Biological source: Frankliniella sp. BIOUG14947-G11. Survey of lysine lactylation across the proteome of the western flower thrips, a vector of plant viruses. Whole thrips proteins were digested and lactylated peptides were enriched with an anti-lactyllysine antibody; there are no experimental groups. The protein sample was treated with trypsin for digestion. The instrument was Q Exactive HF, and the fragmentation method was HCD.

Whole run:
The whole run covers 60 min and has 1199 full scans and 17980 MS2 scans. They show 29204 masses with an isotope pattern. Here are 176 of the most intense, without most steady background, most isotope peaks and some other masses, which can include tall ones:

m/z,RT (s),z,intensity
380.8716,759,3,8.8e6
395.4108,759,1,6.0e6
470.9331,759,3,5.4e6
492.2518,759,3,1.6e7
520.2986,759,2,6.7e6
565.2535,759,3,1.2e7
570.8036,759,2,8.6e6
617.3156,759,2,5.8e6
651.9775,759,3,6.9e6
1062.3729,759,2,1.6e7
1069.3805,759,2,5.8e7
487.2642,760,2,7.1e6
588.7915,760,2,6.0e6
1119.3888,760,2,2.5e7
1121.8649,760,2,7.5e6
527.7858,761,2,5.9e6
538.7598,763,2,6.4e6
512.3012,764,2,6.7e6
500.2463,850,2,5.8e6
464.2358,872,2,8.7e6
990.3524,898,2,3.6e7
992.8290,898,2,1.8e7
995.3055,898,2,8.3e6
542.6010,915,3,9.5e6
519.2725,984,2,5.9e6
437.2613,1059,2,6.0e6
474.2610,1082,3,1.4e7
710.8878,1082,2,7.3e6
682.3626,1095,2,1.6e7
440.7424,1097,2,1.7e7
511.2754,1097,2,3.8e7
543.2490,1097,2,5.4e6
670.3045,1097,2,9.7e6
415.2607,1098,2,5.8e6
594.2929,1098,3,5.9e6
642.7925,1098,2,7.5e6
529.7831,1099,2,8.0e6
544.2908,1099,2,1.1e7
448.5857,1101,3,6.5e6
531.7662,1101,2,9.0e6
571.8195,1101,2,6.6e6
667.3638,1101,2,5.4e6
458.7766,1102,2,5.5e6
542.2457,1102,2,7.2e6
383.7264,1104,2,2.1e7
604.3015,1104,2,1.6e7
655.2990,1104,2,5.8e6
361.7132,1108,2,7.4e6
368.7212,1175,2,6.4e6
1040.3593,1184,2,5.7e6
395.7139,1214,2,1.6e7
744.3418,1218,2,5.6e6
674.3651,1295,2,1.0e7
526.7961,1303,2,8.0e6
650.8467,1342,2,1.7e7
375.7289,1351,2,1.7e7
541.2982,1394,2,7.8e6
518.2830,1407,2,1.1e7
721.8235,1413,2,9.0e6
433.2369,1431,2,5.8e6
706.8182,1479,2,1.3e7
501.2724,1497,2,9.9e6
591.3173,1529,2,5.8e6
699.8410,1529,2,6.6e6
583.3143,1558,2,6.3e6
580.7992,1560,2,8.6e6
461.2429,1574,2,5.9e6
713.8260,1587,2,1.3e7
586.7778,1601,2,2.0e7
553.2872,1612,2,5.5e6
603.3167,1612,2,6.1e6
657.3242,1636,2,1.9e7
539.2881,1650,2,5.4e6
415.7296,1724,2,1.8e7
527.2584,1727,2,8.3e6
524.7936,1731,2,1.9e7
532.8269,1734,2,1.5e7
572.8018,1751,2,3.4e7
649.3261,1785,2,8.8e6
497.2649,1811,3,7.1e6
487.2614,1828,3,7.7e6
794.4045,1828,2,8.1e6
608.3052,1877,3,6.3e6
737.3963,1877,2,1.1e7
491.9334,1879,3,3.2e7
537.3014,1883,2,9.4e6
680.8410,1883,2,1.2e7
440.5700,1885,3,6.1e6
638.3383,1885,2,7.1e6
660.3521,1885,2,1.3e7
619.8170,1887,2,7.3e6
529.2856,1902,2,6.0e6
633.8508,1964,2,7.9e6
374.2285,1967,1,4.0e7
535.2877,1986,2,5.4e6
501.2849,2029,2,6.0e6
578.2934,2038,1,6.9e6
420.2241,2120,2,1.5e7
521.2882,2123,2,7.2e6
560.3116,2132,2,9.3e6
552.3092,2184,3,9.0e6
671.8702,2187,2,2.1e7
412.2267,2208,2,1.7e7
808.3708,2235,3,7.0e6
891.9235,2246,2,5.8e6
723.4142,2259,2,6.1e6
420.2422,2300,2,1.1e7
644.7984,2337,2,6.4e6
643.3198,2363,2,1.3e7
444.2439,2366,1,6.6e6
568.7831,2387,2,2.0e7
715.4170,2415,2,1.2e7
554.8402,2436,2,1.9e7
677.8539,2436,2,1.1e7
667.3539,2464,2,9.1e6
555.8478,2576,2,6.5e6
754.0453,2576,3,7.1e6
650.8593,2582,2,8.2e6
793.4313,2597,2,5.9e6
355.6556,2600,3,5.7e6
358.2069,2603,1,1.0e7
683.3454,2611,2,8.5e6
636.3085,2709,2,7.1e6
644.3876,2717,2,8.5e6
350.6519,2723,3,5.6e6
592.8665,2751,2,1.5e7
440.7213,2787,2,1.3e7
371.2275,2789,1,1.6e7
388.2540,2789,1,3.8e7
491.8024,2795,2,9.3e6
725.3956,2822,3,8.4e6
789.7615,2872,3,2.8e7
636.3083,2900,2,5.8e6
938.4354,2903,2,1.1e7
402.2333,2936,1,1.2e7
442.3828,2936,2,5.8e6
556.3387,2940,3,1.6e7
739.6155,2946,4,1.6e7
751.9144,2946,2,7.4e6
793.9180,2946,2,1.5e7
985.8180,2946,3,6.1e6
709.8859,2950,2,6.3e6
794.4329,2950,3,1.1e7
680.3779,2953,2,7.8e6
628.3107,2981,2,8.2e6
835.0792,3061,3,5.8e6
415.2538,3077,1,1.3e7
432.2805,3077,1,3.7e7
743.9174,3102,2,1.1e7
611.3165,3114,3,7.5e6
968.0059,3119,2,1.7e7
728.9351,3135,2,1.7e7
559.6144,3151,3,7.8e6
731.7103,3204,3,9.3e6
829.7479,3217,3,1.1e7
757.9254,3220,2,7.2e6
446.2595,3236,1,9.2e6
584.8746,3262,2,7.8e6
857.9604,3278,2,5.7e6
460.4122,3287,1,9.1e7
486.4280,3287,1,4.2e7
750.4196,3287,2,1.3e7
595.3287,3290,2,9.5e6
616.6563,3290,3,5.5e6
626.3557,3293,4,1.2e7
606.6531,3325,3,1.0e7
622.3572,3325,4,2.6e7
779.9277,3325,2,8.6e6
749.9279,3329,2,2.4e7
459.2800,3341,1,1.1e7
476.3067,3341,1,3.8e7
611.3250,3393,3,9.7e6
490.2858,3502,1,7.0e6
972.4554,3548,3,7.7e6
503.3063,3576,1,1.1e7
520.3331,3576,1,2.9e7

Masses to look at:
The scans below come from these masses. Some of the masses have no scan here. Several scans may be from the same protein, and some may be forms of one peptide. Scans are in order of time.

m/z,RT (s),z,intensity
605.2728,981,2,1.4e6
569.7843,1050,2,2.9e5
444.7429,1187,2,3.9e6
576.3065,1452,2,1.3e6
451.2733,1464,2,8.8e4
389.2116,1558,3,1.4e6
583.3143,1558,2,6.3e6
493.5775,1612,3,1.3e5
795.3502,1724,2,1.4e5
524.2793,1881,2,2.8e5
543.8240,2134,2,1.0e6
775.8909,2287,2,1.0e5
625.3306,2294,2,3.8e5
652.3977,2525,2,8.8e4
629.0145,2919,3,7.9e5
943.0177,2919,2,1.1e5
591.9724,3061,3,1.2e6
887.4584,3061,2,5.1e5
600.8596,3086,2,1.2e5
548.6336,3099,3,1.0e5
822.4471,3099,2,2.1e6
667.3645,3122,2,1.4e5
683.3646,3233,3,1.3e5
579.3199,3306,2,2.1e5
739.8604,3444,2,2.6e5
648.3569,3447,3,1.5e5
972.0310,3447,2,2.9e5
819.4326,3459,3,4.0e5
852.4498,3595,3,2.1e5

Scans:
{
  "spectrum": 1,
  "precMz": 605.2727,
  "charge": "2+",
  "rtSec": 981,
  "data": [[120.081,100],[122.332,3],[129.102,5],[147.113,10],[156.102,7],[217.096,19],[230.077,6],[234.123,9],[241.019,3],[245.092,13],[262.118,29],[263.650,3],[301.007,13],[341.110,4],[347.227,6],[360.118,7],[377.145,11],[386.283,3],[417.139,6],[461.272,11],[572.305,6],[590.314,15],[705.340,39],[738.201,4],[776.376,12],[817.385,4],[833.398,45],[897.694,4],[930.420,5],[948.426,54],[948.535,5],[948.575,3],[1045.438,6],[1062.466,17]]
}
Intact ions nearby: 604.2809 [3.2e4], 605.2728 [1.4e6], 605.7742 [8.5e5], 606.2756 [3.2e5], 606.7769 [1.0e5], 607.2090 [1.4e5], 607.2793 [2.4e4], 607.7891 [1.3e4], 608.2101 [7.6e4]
Putative peptide: FNDGADENK[Lactyl]K, probability 85%; something unlisted, probability 15%
From: ATP synthase subunit alpha (LOC113206634, A0A482JNV8, Frankliniella occidentalis)
Peak annotations:
* 120.081 = immonium F
* 129.102 = y1-H2O
* 147.113 = y1
* 230.077 = internal-ND
* 234.123 = a2
* 245.092 = b2-NH3
* 262.118 = b2
* 347.227 = y2
* 360.118 = b3-NH3
* 377.145 = b3
* 417.139 = b4-NH3
* 461.272 = y3
* 572.305 = y4-H2O
* 590.314 = y4
* 705.340 = y5
* 776.376 = y6
* 833.398 = y7
* 930.420 = y8-H2O
* 948.426 = y8
* 1062.466 = y9

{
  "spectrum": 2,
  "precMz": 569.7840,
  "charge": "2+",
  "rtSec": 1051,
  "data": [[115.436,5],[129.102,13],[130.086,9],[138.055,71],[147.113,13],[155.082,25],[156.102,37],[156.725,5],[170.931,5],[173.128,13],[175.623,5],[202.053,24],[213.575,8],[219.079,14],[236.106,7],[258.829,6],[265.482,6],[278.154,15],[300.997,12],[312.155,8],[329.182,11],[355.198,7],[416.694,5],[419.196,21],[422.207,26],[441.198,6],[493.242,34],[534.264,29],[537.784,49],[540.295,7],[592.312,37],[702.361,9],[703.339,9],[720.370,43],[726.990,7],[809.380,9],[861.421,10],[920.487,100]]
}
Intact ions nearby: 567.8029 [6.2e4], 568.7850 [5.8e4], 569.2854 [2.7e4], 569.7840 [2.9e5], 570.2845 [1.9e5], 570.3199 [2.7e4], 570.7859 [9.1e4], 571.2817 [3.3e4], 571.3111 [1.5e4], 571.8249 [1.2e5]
Putative peptide: AM[Oxidation]K[Lactyl]QVAGSMK, probability 90%
From: ATP synthase subunit alpha (LOC113206634, A0A482JNV8, Frankliniella occidentalis)
Peak annotations:
* 129.102 = y1-H2O
* 130.086 = y1-NH3
* 147.113 = y1
* 155.082 = b2-CH4SO
* 219.079 = b2
* 278.154 = y2
* 329.182 = internal-K[Lactyl]Q
* 355.198 = b3-CH4SO
* 419.196 = b3
* 422.207 = y4
* 493.242 = y5
* 534.264 = y9 2+
* 537.784 = precursor-CH4SO 2+
* 592.312 = y6
* 702.361 = y7-H2O
* 703.339 = y7-NH3
* 720.370 = y7
* 861.421 = b8
* 920.487 = y8

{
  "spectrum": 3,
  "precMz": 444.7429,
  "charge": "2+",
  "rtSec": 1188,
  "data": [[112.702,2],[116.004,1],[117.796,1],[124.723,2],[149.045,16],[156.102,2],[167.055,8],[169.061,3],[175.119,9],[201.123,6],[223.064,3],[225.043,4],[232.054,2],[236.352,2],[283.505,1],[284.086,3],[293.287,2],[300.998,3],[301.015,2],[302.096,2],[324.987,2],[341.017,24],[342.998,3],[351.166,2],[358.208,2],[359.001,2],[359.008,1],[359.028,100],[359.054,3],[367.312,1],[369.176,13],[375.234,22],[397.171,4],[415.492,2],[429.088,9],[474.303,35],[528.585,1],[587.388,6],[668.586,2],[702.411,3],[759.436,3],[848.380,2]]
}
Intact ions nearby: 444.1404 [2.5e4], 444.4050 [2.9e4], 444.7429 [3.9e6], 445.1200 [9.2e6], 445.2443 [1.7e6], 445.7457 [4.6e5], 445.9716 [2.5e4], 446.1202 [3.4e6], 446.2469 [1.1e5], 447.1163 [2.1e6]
Putative peptide: EGDIVK[Lactyl]R, probability 75%; something unlisted, probability 25%
From: ATP synthase subunit alpha (LOC113206634, A0A482JNV8, Frankliniella occidentalis), if the peptide is right
Peak annotations:
* 169.061 = b2-H2O
* 175.119 = y1
* 284.086 = b3-H2O
* 302.096 = b3
* 358.208 = y2-NH3
* 375.234 = y2
* 397.171 = b4-H2O
* 474.303 = y3
* 587.388 = y4
* 702.411 = y5
* 759.436 = y6

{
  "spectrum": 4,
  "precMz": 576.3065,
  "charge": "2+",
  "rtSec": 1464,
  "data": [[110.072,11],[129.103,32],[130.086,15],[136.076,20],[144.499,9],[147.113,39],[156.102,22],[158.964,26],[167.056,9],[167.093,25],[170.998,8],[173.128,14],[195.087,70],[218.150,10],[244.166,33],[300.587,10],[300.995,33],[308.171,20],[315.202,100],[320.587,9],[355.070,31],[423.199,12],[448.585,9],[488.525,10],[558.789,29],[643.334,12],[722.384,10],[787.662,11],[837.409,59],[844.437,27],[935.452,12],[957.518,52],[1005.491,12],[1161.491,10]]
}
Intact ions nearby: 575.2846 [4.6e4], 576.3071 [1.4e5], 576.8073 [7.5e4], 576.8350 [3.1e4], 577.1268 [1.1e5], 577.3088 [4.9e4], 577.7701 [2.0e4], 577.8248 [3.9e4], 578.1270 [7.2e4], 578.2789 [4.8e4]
Putative peptide: GHLDK[Carboxymethyl]LDPAK, probability 75%; something unlisted, probability 25%
From: ATP synthase subunit alpha (LOC113206634, A0A482JNV8, Frankliniella occidentalis), if the peptide is right
Peak annotations:
* 110.072 = immonium H
* 129.103 = y1-H2O
* 130.086 = y1-NH3
* 147.113 = y1
* 167.093 = a2
* 195.087 = b2
* 218.150 = y2
* 308.171 = b3
* 315.202 = y3
* 423.199 = b4
* 722.384 = b6
* 837.409 = b7
* 844.437 = y7
* 957.518 = y8
* 1005.491 = b9

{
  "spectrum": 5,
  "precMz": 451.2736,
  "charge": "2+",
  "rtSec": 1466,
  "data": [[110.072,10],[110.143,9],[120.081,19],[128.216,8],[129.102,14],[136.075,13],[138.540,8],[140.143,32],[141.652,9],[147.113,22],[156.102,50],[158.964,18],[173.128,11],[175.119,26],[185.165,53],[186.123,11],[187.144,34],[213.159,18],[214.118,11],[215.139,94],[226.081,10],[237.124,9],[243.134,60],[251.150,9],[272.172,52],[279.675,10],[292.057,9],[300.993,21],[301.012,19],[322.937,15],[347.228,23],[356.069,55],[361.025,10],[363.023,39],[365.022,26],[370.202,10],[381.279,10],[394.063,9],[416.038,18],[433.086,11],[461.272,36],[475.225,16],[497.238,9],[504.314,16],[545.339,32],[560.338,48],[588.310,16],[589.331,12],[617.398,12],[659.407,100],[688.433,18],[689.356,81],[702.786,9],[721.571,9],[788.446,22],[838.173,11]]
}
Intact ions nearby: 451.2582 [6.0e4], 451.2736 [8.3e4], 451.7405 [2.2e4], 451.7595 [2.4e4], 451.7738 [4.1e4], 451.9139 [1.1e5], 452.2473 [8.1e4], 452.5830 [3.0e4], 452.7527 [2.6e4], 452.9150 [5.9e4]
Putative peptide: LEVVNK[Lactyl]K, probability 90%
From: AFG3-like protein 2 (LOC113212015, A0A6J1T421, Frankliniella occidentalis)
Peak annotations:
* 129.102 = y1-H2O
* 147.113 = y1
* 215.139 = a2
* 243.134 = b2
* 347.228 = y2
* 461.272 = y3
* 560.338 = y4
* 659.407 = y5
* 788.446 = y6

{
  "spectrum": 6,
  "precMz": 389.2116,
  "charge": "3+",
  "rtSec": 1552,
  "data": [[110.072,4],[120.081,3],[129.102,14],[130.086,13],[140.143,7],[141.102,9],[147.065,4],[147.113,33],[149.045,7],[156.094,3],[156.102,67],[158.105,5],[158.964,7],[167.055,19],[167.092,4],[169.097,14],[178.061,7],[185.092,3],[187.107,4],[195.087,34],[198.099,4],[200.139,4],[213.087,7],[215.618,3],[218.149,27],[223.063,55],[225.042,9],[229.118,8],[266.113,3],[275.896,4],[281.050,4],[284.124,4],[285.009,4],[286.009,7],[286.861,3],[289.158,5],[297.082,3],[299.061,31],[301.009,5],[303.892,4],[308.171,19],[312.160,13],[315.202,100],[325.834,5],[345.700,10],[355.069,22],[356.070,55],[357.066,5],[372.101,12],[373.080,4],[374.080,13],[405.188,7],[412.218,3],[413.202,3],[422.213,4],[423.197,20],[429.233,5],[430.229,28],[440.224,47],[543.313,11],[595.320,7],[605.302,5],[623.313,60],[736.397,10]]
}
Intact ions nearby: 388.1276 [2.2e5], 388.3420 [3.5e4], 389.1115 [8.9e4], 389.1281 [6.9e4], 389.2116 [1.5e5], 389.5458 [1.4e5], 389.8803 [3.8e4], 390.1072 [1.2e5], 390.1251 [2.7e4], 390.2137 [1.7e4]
Putative peptide: GHLDK[Lactyl]LDPAK, probability 90%
From: ATP synthase subunit alpha (LOC113206634, A0A482JNV8, Frankliniella occidentalis)
Peak annotations:
* 110.072 = immonium H
* 129.102 = y1-H2O
* 130.086 = y1-NH3
* 141.102 = internal-PA-CO
* 147.113 = y1
* 158.105 = y3 2+
* 167.092 = a2
* 169.097 = internal-PA
* 185.092 = internal-DP-CO
* 195.087 = b2
* 200.139 = y2-H2O
* 213.087 = internal-DP
* 215.618 = y4 2+
* 218.149 = y2
* 229.118 = internal-LD
* 284.124 = internal-DPA
* 308.171 = b3
* 312.160 = b5 2+
* 315.202 = y3
* 405.188 = b4-H2O
* 412.218 = y4-H2O
* 413.202 = y4-NH3
* 423.197 = b4
* 429.233 = internal-LDK[Lactyl]
* 430.229 = y4
* 543.313 = y5
* 595.320 = a5
* 605.302 = b5-H2O
* 623.313 = b5
* 736.397 = b6

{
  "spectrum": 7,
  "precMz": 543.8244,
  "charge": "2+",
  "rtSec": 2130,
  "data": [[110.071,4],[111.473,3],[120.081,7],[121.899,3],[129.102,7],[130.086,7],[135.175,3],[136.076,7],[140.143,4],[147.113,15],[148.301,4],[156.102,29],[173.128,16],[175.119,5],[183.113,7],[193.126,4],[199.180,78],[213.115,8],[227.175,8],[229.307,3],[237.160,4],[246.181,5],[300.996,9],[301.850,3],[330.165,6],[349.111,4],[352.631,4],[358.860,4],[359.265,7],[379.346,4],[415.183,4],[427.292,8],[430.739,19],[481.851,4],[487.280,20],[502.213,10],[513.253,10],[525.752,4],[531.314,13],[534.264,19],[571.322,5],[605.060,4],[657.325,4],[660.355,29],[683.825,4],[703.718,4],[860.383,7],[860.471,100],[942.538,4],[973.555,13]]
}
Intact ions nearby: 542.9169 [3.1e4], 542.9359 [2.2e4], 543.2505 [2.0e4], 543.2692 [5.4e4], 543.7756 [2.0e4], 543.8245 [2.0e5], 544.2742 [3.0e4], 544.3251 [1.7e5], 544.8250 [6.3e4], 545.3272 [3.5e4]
Putative peptide: LIK[Lactyl]EGDIVK, probability 75%; something unlisted, probability 25%
From: ATP synthase subunit alpha (LOC113206634, A0A482JNV8, Frankliniella occidentalis), if the peptide is right
Peak annotations:
* 129.102 = y1-H2O
* 130.086 = y1-NH3
* 147.113 = y1
* 199.180 = a2
* 227.175 = b2
* 246.181 = y2
* 330.165 = internal-K[Lactyl]E
* 359.265 = y3
* 415.183 = internal-EGDI
* 427.292 = b3
* 430.739 = y7 2+
* 487.280 = y8 2+
* 502.213 = internal-K[Lactyl]EGD
* 531.314 = y5
* 660.355 = y6
* 860.471 = y7
* 973.555 = y8

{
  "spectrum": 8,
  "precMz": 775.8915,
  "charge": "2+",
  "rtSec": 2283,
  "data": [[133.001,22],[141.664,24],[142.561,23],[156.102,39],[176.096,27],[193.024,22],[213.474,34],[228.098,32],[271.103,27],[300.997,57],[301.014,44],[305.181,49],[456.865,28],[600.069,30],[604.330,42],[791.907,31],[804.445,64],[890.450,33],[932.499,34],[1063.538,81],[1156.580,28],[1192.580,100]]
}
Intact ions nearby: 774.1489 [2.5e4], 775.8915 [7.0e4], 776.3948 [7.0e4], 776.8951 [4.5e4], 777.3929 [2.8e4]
Putative peptide: STGLEMQK[Lactyl]AVESAK, probability 40%; something unlisted, probability 60%
From: Probable methylmalonate-semialdehyde/malonate-semialdehyde dehydrogenase [acylating], mitochondrial (LOC113205238, A0A6J1SBD6, Frankliniella occidentalis), if the peptide is right
Peak annotations:
* 228.098 = b3-H2O
* 305.181 = y3
* 604.330 = y6
* 804.445 = y7
* 932.499 = y8
* 1063.538 = y9
* 1192.580 = y10

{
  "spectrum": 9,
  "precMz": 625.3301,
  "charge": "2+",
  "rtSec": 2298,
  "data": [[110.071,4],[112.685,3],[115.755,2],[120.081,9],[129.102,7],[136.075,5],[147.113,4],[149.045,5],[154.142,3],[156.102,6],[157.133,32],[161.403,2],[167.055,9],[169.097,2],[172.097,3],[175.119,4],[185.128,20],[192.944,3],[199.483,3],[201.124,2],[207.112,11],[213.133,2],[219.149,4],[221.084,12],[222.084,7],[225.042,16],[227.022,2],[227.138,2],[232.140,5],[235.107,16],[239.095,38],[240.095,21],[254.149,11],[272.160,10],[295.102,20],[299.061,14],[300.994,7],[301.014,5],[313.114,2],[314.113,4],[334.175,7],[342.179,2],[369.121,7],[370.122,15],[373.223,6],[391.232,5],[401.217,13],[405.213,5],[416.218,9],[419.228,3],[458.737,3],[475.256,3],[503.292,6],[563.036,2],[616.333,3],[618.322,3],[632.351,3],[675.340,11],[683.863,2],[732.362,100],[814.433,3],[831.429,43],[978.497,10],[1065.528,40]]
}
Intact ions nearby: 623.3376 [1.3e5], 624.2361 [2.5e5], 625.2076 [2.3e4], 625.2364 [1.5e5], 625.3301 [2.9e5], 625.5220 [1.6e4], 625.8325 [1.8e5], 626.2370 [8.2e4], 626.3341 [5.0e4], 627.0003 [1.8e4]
Putative peptide: AISFVGGDK[Lactyl]AGR, probability 90%
From: Probable methylmalonate-semialdehyde/malonate-semialdehyde dehydrogenase [acylating], mitochondrial (LOC113205238, A0A6J1SBD6, Frankliniella occidentalis)
Peak annotations:
* 120.081 = immonium F
* 157.133 = a2
* 175.119 = y1
* 185.128 = b2
* 201.124 = internal-IS
* 207.112 = internal-SF-CO
* 232.140 = y2
* 235.107 = internal-SF
* 254.149 = b3-H2O
* 272.160 = b3
* 334.175 = internal-SFV
* 391.232 = a4
* 401.217 = b4-H2O
* 416.218 = y8 2+
* 419.228 = b4
* 503.292 = y4
* 618.322 = y5
* 675.340 = y6
* 732.362 = y7
* 831.429 = y8
* 978.497 = y9
* 1065.528 = y10

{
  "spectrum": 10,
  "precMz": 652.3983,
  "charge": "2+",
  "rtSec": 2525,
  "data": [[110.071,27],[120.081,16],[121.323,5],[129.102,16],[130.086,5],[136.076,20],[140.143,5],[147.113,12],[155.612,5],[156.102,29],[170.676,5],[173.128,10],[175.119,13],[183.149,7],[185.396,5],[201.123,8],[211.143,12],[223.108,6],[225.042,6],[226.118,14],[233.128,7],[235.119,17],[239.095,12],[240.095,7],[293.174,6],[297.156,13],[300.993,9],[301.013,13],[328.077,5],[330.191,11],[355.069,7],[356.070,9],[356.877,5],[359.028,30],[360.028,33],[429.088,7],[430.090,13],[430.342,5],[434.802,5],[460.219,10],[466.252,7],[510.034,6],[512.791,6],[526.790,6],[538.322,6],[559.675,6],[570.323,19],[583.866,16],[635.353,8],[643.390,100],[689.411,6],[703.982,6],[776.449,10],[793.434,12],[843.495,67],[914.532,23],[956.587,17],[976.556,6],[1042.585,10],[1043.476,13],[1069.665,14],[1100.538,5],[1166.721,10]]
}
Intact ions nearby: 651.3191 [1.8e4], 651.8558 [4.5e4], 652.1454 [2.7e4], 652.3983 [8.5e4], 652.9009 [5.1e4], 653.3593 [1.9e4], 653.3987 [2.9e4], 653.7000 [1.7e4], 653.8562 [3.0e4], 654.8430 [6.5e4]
Putative peptide: HPLIK[Lactyl]NLLQR, probability 90%
From: Endoplasmin (LOC113208166, A0A6J1SND9, Frankliniella occidentalis)
Peak annotations:
* 110.071 = immonium H
* 175.119 = y1
* 235.119 = b2
* 330.191 = b3-H2O
* 583.866 = y9 2+
* 643.390 = y5
* 843.495 = y6
* 956.587 = y7
* 1069.665 = y8
* 1166.721 = y9

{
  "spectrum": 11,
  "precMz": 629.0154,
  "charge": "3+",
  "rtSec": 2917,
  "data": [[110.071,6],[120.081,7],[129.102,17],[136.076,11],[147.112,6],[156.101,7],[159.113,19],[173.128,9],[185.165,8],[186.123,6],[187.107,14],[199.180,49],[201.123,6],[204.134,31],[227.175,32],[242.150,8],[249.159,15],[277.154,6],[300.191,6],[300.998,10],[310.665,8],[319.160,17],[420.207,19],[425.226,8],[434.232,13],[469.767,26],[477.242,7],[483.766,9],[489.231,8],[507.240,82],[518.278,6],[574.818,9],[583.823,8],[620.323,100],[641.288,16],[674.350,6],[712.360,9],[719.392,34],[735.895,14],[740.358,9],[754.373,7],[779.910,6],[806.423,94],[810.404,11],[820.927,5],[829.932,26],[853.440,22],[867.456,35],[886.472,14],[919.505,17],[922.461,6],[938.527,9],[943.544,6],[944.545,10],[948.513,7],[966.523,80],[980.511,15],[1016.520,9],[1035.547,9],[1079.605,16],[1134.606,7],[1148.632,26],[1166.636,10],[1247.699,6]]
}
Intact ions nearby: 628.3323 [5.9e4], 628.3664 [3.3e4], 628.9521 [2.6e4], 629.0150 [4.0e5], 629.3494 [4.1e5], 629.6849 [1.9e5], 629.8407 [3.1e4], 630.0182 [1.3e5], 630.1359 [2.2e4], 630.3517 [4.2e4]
Putative peptide: ILTSHK[Lactyl]DVLSVISTDGK, probability 90%
From: ATP synthase subunit alpha (LOC113206634, A0A482JNV8, Frankliniella occidentalis)
Peak annotations:
* 110.071 = immonium H
* 129.102 = y1-H2O
* 147.112 = y1
* 173.128 = internal-LS-CO
* 186.123 = y2-H2O
* 187.107 = y2-NH3
* 199.180 = a2
* 201.123 = internal-LS
* 204.134 = y2
* 227.175 = b2
* 300.191 = internal-VLS
* 310.665 = y6 2+
* 319.160 = y3
* 420.207 = y4
* 425.226 = b7-H2O 2+
* 434.232 = b7 2+
* 483.766 = b8 2+
* 489.231 = y5-H2O
* 507.240 = y5
* 574.818 = b10-H2O 2+
* 583.823 = b10 2+
* 620.323 = y6
* 719.392 = y7
* 735.895 = y13 2+
* 806.423 = y8
* 820.927 = y15-H2O 2+
* 829.932 = y15 2+
* 867.456 = b7
* 886.472 = y16 2+
* 919.505 = y9
* 938.527 = a8
* 948.513 = b8-H2O
* 966.523 = b8
* 1079.605 = b9
* 1148.632 = b10-H2O
* 1166.636 = b10
* 1247.699 = b11-H2O

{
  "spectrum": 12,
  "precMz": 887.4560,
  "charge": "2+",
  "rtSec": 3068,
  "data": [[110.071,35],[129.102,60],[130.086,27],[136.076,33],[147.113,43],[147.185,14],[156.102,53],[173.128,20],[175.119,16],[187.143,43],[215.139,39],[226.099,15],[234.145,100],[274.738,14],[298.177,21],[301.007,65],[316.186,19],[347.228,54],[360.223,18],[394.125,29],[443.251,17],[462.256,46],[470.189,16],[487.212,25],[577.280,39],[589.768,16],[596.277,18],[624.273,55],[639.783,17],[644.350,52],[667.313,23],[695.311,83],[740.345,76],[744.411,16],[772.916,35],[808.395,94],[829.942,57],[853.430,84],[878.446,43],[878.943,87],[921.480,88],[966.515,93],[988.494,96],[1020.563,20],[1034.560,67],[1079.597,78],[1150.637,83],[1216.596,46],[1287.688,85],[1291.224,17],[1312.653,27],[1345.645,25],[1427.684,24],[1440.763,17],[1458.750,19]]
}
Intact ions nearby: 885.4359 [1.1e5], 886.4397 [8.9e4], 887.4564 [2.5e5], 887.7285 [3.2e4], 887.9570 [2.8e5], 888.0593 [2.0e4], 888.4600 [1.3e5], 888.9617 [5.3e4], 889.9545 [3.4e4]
Putative peptide: DNGK[Lactyl]HALIIYDDLSK, probability 90%
From: ATP synthase subunit alpha (LOC113206634, A0A482JNV8, Frankliniella occidentalis)
Peak annotations:
* 110.071 = immonium H
* 129.102 = y1-H2O
* 130.086 = y1-NH3
* 136.076 = immonium Y
* 147.113 = y1
* 234.145 = y2
* 347.228 = y3
* 394.125 = internal-YDD
* 462.256 = y4
* 470.189 = b4-NH3
* 487.212 = b4
* 577.280 = y5
* 596.277 = a5
* 624.273 = b5
* 644.350 = y11 2+
* 667.313 = a6
* 695.311 = b6
* 740.345 = y6
* 744.411 = y12 2+
* 772.916 = y13 2+
* 808.395 = b7
* 829.942 = y14 2+
* 853.430 = y7
* 878.446 = precursor-H2O 2+
* 878.943 = precursor-NH3 2+
* 921.480 = b8
* 966.515 = y8
* 1034.560 = b9
* 1079.597 = y9
* 1150.637 = y10
* 1287.688 = y11
* 1312.653 = b11
* 1427.684 = b12

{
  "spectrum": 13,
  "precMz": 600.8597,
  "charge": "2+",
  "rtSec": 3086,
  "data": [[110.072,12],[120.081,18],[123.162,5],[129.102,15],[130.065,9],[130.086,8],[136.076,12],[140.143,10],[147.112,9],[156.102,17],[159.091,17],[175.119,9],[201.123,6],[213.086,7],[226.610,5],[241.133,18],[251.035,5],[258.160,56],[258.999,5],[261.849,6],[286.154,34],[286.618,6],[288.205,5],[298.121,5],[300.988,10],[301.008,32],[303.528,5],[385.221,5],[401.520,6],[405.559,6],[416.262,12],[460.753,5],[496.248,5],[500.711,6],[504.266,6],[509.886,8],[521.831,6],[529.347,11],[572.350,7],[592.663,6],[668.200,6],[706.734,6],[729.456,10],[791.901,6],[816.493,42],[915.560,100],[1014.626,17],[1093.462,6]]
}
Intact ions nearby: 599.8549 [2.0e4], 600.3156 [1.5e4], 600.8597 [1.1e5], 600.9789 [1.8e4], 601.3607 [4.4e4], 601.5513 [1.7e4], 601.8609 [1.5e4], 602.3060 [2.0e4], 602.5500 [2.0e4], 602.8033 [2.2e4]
Putative peptide: WVVSK[Lactyl]LAVAR, probability 90%
From: Medium-chain acyl-CoA ligase ACSF2, mitochondrial (LOC113217278, A0A9C6U0U2, Frankliniella occidentalis)
Peak annotations:
* 159.091 = immonium W
* 175.119 = y1
* 258.160 = a2
* 286.154 = b2
* 385.221 = b3
* 416.262 = y4
* 529.347 = y5
* 729.456 = y6
* 816.493 = y7
* 915.560 = y8
* 1014.626 = y9

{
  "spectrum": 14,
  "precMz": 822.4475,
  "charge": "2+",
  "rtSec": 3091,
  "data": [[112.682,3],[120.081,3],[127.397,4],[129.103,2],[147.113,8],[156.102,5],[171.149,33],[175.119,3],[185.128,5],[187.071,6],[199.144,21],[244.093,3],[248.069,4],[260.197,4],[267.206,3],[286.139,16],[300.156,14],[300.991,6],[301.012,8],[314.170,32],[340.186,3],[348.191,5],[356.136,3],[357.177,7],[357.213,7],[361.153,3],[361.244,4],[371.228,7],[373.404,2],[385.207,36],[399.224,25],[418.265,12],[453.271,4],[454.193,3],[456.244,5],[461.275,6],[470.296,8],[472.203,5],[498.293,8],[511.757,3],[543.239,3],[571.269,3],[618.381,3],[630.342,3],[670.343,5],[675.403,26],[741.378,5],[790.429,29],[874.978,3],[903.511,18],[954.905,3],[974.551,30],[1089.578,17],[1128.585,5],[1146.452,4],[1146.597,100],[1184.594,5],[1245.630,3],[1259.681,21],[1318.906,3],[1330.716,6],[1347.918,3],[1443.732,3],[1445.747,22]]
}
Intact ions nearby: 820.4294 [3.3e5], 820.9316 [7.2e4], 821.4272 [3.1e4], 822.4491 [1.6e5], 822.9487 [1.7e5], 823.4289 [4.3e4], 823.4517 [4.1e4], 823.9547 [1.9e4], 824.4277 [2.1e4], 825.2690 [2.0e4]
Putative peptide: VVDALGDAIDGK[Lactyl]GTIK, probability 90%
From: ATP synthase subunit alpha (LOC113206634, A0A482JNV8, Frankliniella occidentalis)
Peak annotations:
* 129.103 = y1-H2O
* 147.113 = y1
* 171.149 = a2
* 185.128 = internal-AL
* 187.071 = internal-DA
* 199.144 = b2
* 244.093 = internal-GDA
* 260.197 = y2
* 286.139 = internal-VDA
* 300.156 = internal-DAL
* 314.170 = b3
* 357.177 = internal-DALG
* 357.213 = a4
* 361.244 = y3
* 385.207 = b4
* 399.224 = internal-VDAL
* 418.265 = y4
* 470.296 = a5
* 498.293 = b5
* 618.381 = y5
* 630.342 = y12 2+
* 670.343 = b7
* 675.403 = y6
* 741.378 = b8
* 790.429 = y7
* 903.511 = y8
* 974.551 = y9
* 1089.578 = y10
* 1128.585 = y11-H2O
* 1146.597 = y11
* 1259.681 = y12
* 1330.716 = y13
* 1445.747 = y14

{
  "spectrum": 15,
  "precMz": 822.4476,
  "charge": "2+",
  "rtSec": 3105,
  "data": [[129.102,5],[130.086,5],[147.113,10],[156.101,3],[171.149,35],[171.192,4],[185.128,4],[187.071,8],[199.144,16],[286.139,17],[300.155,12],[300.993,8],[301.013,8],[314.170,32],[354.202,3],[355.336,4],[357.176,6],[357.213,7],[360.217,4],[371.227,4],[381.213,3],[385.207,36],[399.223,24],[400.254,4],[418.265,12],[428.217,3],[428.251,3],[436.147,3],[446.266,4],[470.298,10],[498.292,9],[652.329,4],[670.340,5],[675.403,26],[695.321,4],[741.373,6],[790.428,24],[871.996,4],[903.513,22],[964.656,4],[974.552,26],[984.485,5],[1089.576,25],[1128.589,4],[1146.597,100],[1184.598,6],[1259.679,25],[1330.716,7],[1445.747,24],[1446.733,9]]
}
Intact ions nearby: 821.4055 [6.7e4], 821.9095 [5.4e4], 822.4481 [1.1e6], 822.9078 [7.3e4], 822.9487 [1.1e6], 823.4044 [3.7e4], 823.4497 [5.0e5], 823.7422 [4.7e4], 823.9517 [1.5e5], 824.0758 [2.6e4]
Same precursor as scan 14 and at about the same time. Shared peaks include scan 14's y7, y8, y9, y10, y11, y12, y13 and y14.
Putative peptide: VVDALGDAIDGK[Lactyl]GTIK, probability 90%
From: ATP synthase subunit alpha (LOC113206634, A0A482JNV8, Frankliniella occidentalis)
Peak annotations:
* 129.102 = y1-H2O
* 130.086 = y1-NH3
* 147.113 = y1
* 171.149 = a2
* 185.128 = internal-AL
* 187.071 = internal-DA
* 199.144 = b2
* 286.139 = internal-VDA
* 300.155 = internal-DAL
* 314.170 = b3
* 357.176 = internal-DALG
* 357.213 = a4
* 385.207 = b4
* 399.223 = internal-VDAL
* 400.254 = y4-H2O
* 418.265 = y4
* 470.298 = a5
* 498.292 = b5
* 652.329 = b7-H2O
* 670.340 = b7
* 675.403 = y6
* 741.373 = b8
* 790.428 = y7
* 903.513 = y8
* 974.552 = y9
* 1089.576 = y10
* 1128.589 = y11-H2O
* 1146.597 = y11
* 1259.679 = y12
* 1330.716 = y13
* 1445.747 = y14

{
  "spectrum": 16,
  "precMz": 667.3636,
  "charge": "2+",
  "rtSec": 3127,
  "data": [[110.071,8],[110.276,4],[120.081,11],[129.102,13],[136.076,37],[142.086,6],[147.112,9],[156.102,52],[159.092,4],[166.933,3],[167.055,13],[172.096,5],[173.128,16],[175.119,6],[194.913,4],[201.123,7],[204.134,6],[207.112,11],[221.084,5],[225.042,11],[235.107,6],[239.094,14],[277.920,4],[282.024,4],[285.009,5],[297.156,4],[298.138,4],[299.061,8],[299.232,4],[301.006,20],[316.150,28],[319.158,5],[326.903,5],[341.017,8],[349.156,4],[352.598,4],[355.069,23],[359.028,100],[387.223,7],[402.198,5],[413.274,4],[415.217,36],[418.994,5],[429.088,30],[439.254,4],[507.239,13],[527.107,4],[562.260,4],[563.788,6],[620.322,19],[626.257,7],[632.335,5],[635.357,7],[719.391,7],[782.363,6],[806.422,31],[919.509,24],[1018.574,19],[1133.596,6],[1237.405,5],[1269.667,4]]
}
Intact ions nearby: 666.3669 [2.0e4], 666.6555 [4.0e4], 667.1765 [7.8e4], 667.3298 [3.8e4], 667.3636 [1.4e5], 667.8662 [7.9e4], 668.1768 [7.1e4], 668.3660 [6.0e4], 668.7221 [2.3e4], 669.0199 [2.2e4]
Relative to scan 11, the neutral mass is about 551.31 Da lighter. The peaks in common include scan 11's y1, y2, y3, y5, y6, y7, y8 and y9. Shifted by that mass: scan 11's b7 to 316.150 (b2 here), b8 to 415.217 (b3 here).
Putative peptide: K[Lactyl]DVLSVISTDGK, probability 90%
From: ATP synthase subunit alpha (LOC113206634, A0A482JNV8, Frankliniella occidentalis)
Peak annotations:
* 129.102 = y1-H2O
* 147.112 = y1
* 173.128 = a1
* 204.134 = y2
* 298.138 = b2-H2O
* 316.150 = b2
* 319.158 = y3
* 387.223 = a3
* 402.198 = y4-H2O
* 413.274 = internal-LSVI
* 415.217 = b3
* 507.239 = y5
* 620.322 = y6
* 719.391 = y7
* 806.422 = y8
* 919.509 = y9
* 1018.574 = y10
* 1133.596 = y11

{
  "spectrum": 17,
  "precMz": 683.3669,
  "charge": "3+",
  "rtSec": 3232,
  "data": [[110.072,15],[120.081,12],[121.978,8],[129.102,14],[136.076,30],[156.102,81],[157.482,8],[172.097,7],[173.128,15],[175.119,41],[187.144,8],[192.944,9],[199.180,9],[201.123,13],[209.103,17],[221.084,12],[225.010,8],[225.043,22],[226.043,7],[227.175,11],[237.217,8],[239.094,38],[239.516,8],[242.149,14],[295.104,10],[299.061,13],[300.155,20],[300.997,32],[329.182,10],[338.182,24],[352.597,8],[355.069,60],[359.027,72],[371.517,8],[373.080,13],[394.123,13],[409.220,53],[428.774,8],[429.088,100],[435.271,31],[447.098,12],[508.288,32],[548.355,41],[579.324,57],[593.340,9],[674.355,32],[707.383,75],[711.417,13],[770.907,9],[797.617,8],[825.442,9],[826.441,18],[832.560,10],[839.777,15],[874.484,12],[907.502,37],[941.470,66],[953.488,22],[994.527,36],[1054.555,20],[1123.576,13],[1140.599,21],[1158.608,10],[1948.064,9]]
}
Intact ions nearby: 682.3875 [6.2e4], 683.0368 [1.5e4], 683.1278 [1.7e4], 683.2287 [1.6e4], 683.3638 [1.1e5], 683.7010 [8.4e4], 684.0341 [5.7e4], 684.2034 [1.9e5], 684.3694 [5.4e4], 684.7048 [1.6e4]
Putative peptide: HALIIYDDLSK[Lactyl]QAVAYR, probability 90%
From: ATP synthase subunit alpha (LOC113206634, A0A482JNV8, Frankliniella occidentalis)
Peak annotations:
* 110.072 = immonium H
* 136.076 = immonium Y
* 173.128 = internal-LS-CO
* 175.119 = y1
* 199.180 = internal-LI-CO
* 201.123 = internal-LS
* 209.103 = b2
* 227.175 = internal-LI
* 242.149 = internal-AVA
* 329.182 = internal-K[Lactyl]Q
* 338.182 = y2
* 394.123 = internal-YDD
* 409.220 = y3
* 435.271 = b4
* 508.288 = y4
* 548.355 = b5
* 579.324 = y5
* 707.383 = y6
* 711.417 = b6
* 770.907 = b13 2+
* 826.441 = b7
* 907.502 = y7
* 941.470 = b8
* 994.527 = y8
* 1054.555 = b9
* 1123.576 = b10-H2O

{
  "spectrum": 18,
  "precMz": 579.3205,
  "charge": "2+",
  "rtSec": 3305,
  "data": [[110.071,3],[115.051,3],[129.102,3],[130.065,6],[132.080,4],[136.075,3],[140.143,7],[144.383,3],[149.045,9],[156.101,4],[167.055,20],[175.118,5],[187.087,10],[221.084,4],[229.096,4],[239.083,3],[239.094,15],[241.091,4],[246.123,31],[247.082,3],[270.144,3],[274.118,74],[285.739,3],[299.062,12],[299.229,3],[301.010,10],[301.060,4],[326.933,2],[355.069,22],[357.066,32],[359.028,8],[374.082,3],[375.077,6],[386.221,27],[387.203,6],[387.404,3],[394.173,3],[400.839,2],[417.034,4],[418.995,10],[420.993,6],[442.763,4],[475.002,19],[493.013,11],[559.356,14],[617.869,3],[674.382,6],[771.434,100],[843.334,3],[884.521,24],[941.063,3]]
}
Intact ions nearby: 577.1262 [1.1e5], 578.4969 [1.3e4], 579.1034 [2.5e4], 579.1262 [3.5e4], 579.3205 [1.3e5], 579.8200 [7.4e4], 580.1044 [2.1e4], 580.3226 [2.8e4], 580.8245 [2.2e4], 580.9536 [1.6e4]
Putative peptide: SWLPDLK[Lactyl]AR, probability 90%
From: Probable methylmalonate-semialdehyde/malonate-semialdehyde dehydrogenase [acylating], mitochondrial (LOC113205238, A0A6J1SBD6, Frankliniella occidentalis)
Peak annotations:
* 175.118 = y1
* 246.123 = a2
* 274.118 = b2
* 386.221 = y6 2+
* 387.203 = b3
* 442.763 = y7 2+
* 559.356 = y4
* 674.382 = y5
* 771.434 = y6
* 884.521 = y7

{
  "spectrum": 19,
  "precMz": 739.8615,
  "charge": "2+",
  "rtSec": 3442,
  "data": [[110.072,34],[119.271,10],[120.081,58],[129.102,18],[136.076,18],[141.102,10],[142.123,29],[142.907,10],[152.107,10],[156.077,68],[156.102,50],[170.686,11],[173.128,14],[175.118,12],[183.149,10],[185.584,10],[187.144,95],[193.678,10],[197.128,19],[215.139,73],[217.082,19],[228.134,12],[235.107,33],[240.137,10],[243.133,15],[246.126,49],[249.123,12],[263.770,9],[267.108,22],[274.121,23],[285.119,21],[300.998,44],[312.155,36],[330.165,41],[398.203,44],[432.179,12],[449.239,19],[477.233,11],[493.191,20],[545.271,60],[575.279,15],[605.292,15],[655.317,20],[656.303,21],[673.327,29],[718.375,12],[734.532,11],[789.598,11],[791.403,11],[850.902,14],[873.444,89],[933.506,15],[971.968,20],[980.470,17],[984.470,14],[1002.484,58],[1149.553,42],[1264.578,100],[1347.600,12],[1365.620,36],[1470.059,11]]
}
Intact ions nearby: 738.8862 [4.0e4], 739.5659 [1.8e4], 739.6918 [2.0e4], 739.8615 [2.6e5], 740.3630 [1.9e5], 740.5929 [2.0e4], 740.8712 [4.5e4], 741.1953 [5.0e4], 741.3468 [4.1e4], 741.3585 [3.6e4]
Putative peptide: ITDFEK[Lactyl]QFLEH, probability 90%
From: ATP synthase subunit alpha (LOC113206634, A0A482JNV8, Frankliniella occidentalis)
Peak annotations:
* 110.072 = immonium H
* 120.081 = immonium F
* 156.077 = y1
* 187.144 = a2
* 197.128 = b2-H2O
* 215.139 = b2
* 217.082 = internal-TD
* 243.133 = internal-LE
* 267.108 = y2-H2O
* 285.119 = y2
* 312.155 = b3-H2O
* 330.165 = b3
* 398.203 = y3
* 449.239 = a4
* 477.233 = b4
* 493.191 = internal-TDFE
* 545.271 = y4
* 575.279 = y8 2+
* 605.292 = internal-FEK[Lactyl]Q
* 655.317 = y5-H2O
* 656.303 = y5-NH3
* 673.327 = y5
* 873.444 = y6
* 984.470 = y7-H2O
* 1002.484 = y7
* 1149.553 = y8
* 1264.578 = y9
* 1365.620 = y10

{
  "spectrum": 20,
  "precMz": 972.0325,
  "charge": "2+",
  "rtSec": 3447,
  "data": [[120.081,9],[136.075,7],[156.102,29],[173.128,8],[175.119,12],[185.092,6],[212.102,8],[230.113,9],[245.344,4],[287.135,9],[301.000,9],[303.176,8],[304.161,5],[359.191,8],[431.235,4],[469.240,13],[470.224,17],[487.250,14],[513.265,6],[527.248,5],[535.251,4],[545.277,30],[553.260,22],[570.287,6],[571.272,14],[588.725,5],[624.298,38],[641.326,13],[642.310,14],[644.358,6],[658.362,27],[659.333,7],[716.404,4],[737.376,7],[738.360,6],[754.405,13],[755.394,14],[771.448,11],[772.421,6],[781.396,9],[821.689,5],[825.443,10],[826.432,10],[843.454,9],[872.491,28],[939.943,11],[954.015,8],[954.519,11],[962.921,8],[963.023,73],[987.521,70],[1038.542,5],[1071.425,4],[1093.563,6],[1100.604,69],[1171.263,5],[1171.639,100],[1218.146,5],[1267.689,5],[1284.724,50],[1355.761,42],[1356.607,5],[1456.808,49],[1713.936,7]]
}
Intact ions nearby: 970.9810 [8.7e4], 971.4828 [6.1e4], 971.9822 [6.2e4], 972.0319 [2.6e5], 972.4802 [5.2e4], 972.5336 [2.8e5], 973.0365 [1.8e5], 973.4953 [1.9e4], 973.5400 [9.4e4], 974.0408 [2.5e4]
Putative peptide: QTGK[Lactyl]TALAIDTIINQQR, probability 90%
From: ATP synthase subunit alpha (LOC113206634, A0A482JNV8, Frankliniella occidentalis)
Peak annotations:
* 175.119 = y1
* 212.102 = b2-H2O
* 230.113 = b2
* 287.135 = b3
* 303.176 = y2
* 359.191 = internal-TGK[Lactyl]
* 431.235 = y3
* 469.240 = b4-H2O
* 470.224 = b4-NH3
* 487.250 = b4
* 545.277 = y4
* 570.287 = b5-H2O
* 571.272 = b5-NH3
* 641.326 = b6-H2O
* 642.310 = b6-NH3
* 658.362 = y5
* 659.333 = b6
* 754.405 = b7-H2O
* 755.394 = b7-NH3
* 771.448 = y6
* 772.421 = b7
* 825.443 = b8-H2O
* 826.432 = b8-NH3
* 843.454 = b8
* 872.491 = y7
* 963.023 = precursor-H2O 2+
* 987.521 = y8
* 1100.604 = y9
* 1171.639 = y10
* 1267.689 = b12-H2O
* 1284.724 = y11
* 1355.761 = y12
* 1456.808 = y13
* 1713.936 = y15

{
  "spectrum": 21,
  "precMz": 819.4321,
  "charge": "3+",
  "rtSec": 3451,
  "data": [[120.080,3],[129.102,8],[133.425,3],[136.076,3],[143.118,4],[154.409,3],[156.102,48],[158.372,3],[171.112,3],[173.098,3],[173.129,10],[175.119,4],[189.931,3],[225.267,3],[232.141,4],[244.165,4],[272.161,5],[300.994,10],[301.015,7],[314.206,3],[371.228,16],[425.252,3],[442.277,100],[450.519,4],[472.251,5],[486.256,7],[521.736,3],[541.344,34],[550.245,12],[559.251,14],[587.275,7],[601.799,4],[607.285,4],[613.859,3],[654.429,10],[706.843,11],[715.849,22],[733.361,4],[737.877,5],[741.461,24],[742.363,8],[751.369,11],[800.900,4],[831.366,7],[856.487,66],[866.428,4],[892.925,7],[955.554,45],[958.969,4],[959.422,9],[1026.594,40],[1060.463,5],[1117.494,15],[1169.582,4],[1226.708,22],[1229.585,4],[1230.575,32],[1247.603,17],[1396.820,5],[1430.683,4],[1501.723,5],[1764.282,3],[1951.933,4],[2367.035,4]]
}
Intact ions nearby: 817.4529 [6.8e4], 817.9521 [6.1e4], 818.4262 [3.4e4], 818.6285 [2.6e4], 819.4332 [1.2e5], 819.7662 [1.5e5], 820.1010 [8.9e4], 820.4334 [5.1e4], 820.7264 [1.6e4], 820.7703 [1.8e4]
Putative peptide: ESVRDPM[Oxidation]QTGIK[Lactyl]AVDSLVPIGR, probability 90%
From: ATP synthase subunit alpha (LOC113206634, A0A482JNV8, Frankliniella occidentalis)
Peak annotations:
* 143.118 = internal-GI-CO
* 171.112 = internal-GI
* 175.119 = y1
* 232.141 = y2
* 244.165 = internal-K[Lactyl]A-CO
* 272.161 = internal-K[Lactyl]A
* 314.206 = internal-IK[Lactyl]
* 371.228 = internal-GIK[Lactyl]
* 425.252 = y4-NH3
* 442.277 = y4
* 472.251 = b4
* 486.256 = internal-K[Lactyl]AVD
* 521.736 = b9-H2O 2+
* 541.344 = y5
* 550.245 = b10-H2O 2+
* 559.251 = b10 2+
* 587.275 = b5
* 613.859 = y11 2+
* 654.429 = y6
* 706.843 = b12-H2O 2+
* 715.849 = b12 2+
* 741.461 = y7
* 742.363 = b13-H2O 2+
* 751.369 = b13 2+
* 800.900 = b14 2+
* 831.366 = b7
* 856.487 = y8
* 892.925 = b16-H2O 2+
* 955.554 = y9
* 959.422 = b8
* 1026.594 = y10
* 1060.463 = b9
* 1117.494 = b10
* 1226.708 = y11
* 1230.575 = b11
* 1396.820 = y13
* 1430.683 = b12
* 1501.723 = b13

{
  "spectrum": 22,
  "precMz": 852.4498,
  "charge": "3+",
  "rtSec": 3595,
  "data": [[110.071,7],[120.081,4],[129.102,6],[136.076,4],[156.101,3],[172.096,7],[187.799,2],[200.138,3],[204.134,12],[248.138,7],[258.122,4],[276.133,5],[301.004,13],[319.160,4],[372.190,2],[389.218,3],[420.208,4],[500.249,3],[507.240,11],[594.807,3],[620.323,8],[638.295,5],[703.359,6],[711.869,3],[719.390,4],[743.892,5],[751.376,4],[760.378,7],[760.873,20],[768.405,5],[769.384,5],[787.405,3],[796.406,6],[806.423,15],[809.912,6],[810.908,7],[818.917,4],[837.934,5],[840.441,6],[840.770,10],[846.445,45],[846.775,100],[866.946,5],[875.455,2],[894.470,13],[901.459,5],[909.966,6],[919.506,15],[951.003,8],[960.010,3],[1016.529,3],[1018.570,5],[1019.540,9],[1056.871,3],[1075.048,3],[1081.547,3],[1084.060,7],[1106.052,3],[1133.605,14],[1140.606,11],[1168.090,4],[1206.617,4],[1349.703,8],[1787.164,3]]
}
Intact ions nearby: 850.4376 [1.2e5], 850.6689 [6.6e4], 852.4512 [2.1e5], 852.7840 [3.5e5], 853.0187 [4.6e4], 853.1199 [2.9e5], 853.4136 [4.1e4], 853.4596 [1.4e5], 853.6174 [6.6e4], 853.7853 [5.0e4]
Putative peptide: QFLEHILTSHK[hydroxyisobutyryl]DVLSVISTDGK picked at isotope +2, probability 90%
From: ATP synthase subunit alpha (LOC113206634, A0A482JNV8, Frankliniella occidentalis)
Peak annotations:
* 110.071 = immonium H
* 120.081 = immonium F
* 129.102 = y1-H2O
* 204.134 = y2
* 248.138 = a2
* 258.122 = b2-H2O
* 276.133 = b2
* 319.160 = y3
* 372.190 = b3-NH3
* 389.218 = b3
* 420.208 = y4
* 500.249 = b4-H2O
* 507.240 = y5
* 594.807 = b10-H2O 2+
* 620.323 = y6
* 638.295 = b5-NH3
* 719.390 = y7
* 751.376 = b6-NH3
* 768.405 = b6
* 806.423 = y8
* 919.506 = y9
* 1018.570 = y10
* 1133.605 = y11
* 1206.617 = b10

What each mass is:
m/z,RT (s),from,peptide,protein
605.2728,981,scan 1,FNDGADENK[Lactyl]K,ATP synthase subunit alpha (A0A482JNV8)
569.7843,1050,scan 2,AM[Oxidation]K[Lactyl]QVAGSMK,ATP synthase subunit alpha (A0A482JNV8)
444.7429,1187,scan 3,EGDIVK[Lactyl]R (uncertain),"ATP synthase subunit alpha (A0A482JNV8), if the peptide is right"
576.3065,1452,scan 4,GHLDK[Carboxymethyl]LDPAK (uncertain),"ATP synthase subunit alpha (A0A482JNV8), if the peptide is right"
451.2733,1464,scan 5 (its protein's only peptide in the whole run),LEVVNK[Lactyl]K,AFG3-like protein 2 (A0A6J1T421) (rests on one peptide)
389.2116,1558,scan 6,GHLDK[Lactyl]LDPAK,ATP synthase subunit alpha (A0A482JNV8)
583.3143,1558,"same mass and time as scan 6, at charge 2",GHLDK[Lactyl]LDPAK,ATP synthase subunit alpha (A0A482JNV8)
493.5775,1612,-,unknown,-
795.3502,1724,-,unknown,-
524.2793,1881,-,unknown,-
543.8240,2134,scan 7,LIK[Lactyl]EGDIVK (uncertain),"ATP synthase subunit alpha (A0A482JNV8), if the peptide is right"
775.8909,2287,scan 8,STGLEMQK[Lactyl]AVESAK (only a guess),"Probable methylmalonate-semialdehyde/malonate-semialdehyde dehydrogenase [acylating], mitochondrial (A0A6J1SBD6), if the peptide is right"
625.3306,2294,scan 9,AISFVGGDK[Lactyl]AGR,"Probable methylmalonate-semialdehyde/malonate-semialdehyde dehydrogenase [acylating], mitochondrial (A0A6J1SBD6)"
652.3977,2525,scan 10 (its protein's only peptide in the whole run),HPLIK[Lactyl]NLLQR,Endoplasmin (A0A6J1SND9) (rests on one peptide)
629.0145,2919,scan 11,ILTSHK[Lactyl]DVLSVISTDGK,ATP synthase subunit alpha (A0A482JNV8)
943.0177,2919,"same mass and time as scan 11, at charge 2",ILTSHK[Lactyl]DVLSVISTDGK,ATP synthase subunit alpha (A0A482JNV8)
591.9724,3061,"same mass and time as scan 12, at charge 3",DNGK[Lactyl]HALIIYDDLSK,ATP synthase subunit alpha (A0A482JNV8)
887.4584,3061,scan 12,DNGK[Lactyl]HALIIYDDLSK,ATP synthase subunit alpha (A0A482JNV8)
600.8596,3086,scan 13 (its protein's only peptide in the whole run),WVVSK[Lactyl]LAVAR,"Medium-chain acyl-CoA ligase ACSF2, mitochondrial (A0A9C6U0U2) (rests on one peptide)"
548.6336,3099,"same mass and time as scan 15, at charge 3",VVDALGDAIDGK[Lactyl]GTIK,ATP synthase subunit alpha (A0A482JNV8)
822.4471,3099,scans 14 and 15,VVDALGDAIDGK[Lactyl]GTIK,ATP synthase subunit alpha (A0A482JNV8)
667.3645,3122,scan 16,K[Lactyl]DVLSVISTDGK,ATP synthase subunit alpha (A0A482JNV8)
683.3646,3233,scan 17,HALIIYDDLSK[Lactyl]QAVAYR,ATP synthase subunit alpha (A0A482JNV8)
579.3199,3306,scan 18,SWLPDLK[Lactyl]AR,"Probable methylmalonate-semialdehyde/malonate-semialdehyde dehydrogenase [acylating], mitochondrial (A0A6J1SBD6)"
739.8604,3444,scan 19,ITDFEK[Lactyl]QFLEH,ATP synthase subunit alpha (A0A482JNV8)
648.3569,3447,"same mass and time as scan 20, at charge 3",QTGK[Lactyl]TALAIDTIINQQR,ATP synthase subunit alpha (A0A482JNV8)
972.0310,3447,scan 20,QTGK[Lactyl]TALAIDTIINQQR,ATP synthase subunit alpha (A0A482JNV8)
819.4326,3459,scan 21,ESVRDPM[Oxidation]QTGIK[Lactyl]AVDSLVPIGR,ATP synthase subunit alpha (A0A482JNV8)
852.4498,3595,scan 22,QFLEHILTSHK[hydroxyisobutyryl]DVLSVISTDGK picked at isotope +2,ATP synthase subunit alpha (A0A482JNV8)

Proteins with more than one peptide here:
- Scans 1, 2, 6, 11, 12, 14, 15, 16, 17, 19, 20, 21 and 22: 12 peptides of ATP synthase subunit alpha (LOC113206634, A0A482JNV8, Frankliniella occidentalis). These scans cover residues 148-163, 181-202, 213-239, 300-320, 423-432 and 492-529 of its 554 residues. Scans 3, 4 and 7 may belong here too.
- Scans 9 and 18: 2 peptides of Probable methylmalonate-semialdehyde/malonate-semialdehyde dehydrogenase [acylating], mitochondrial (LOC113205238, A0A6J1SBD6, Frankliniella occidentalis). These scans cover residues 248-259 and 323-331 of its 526 residues. Scan 8 may belong here too.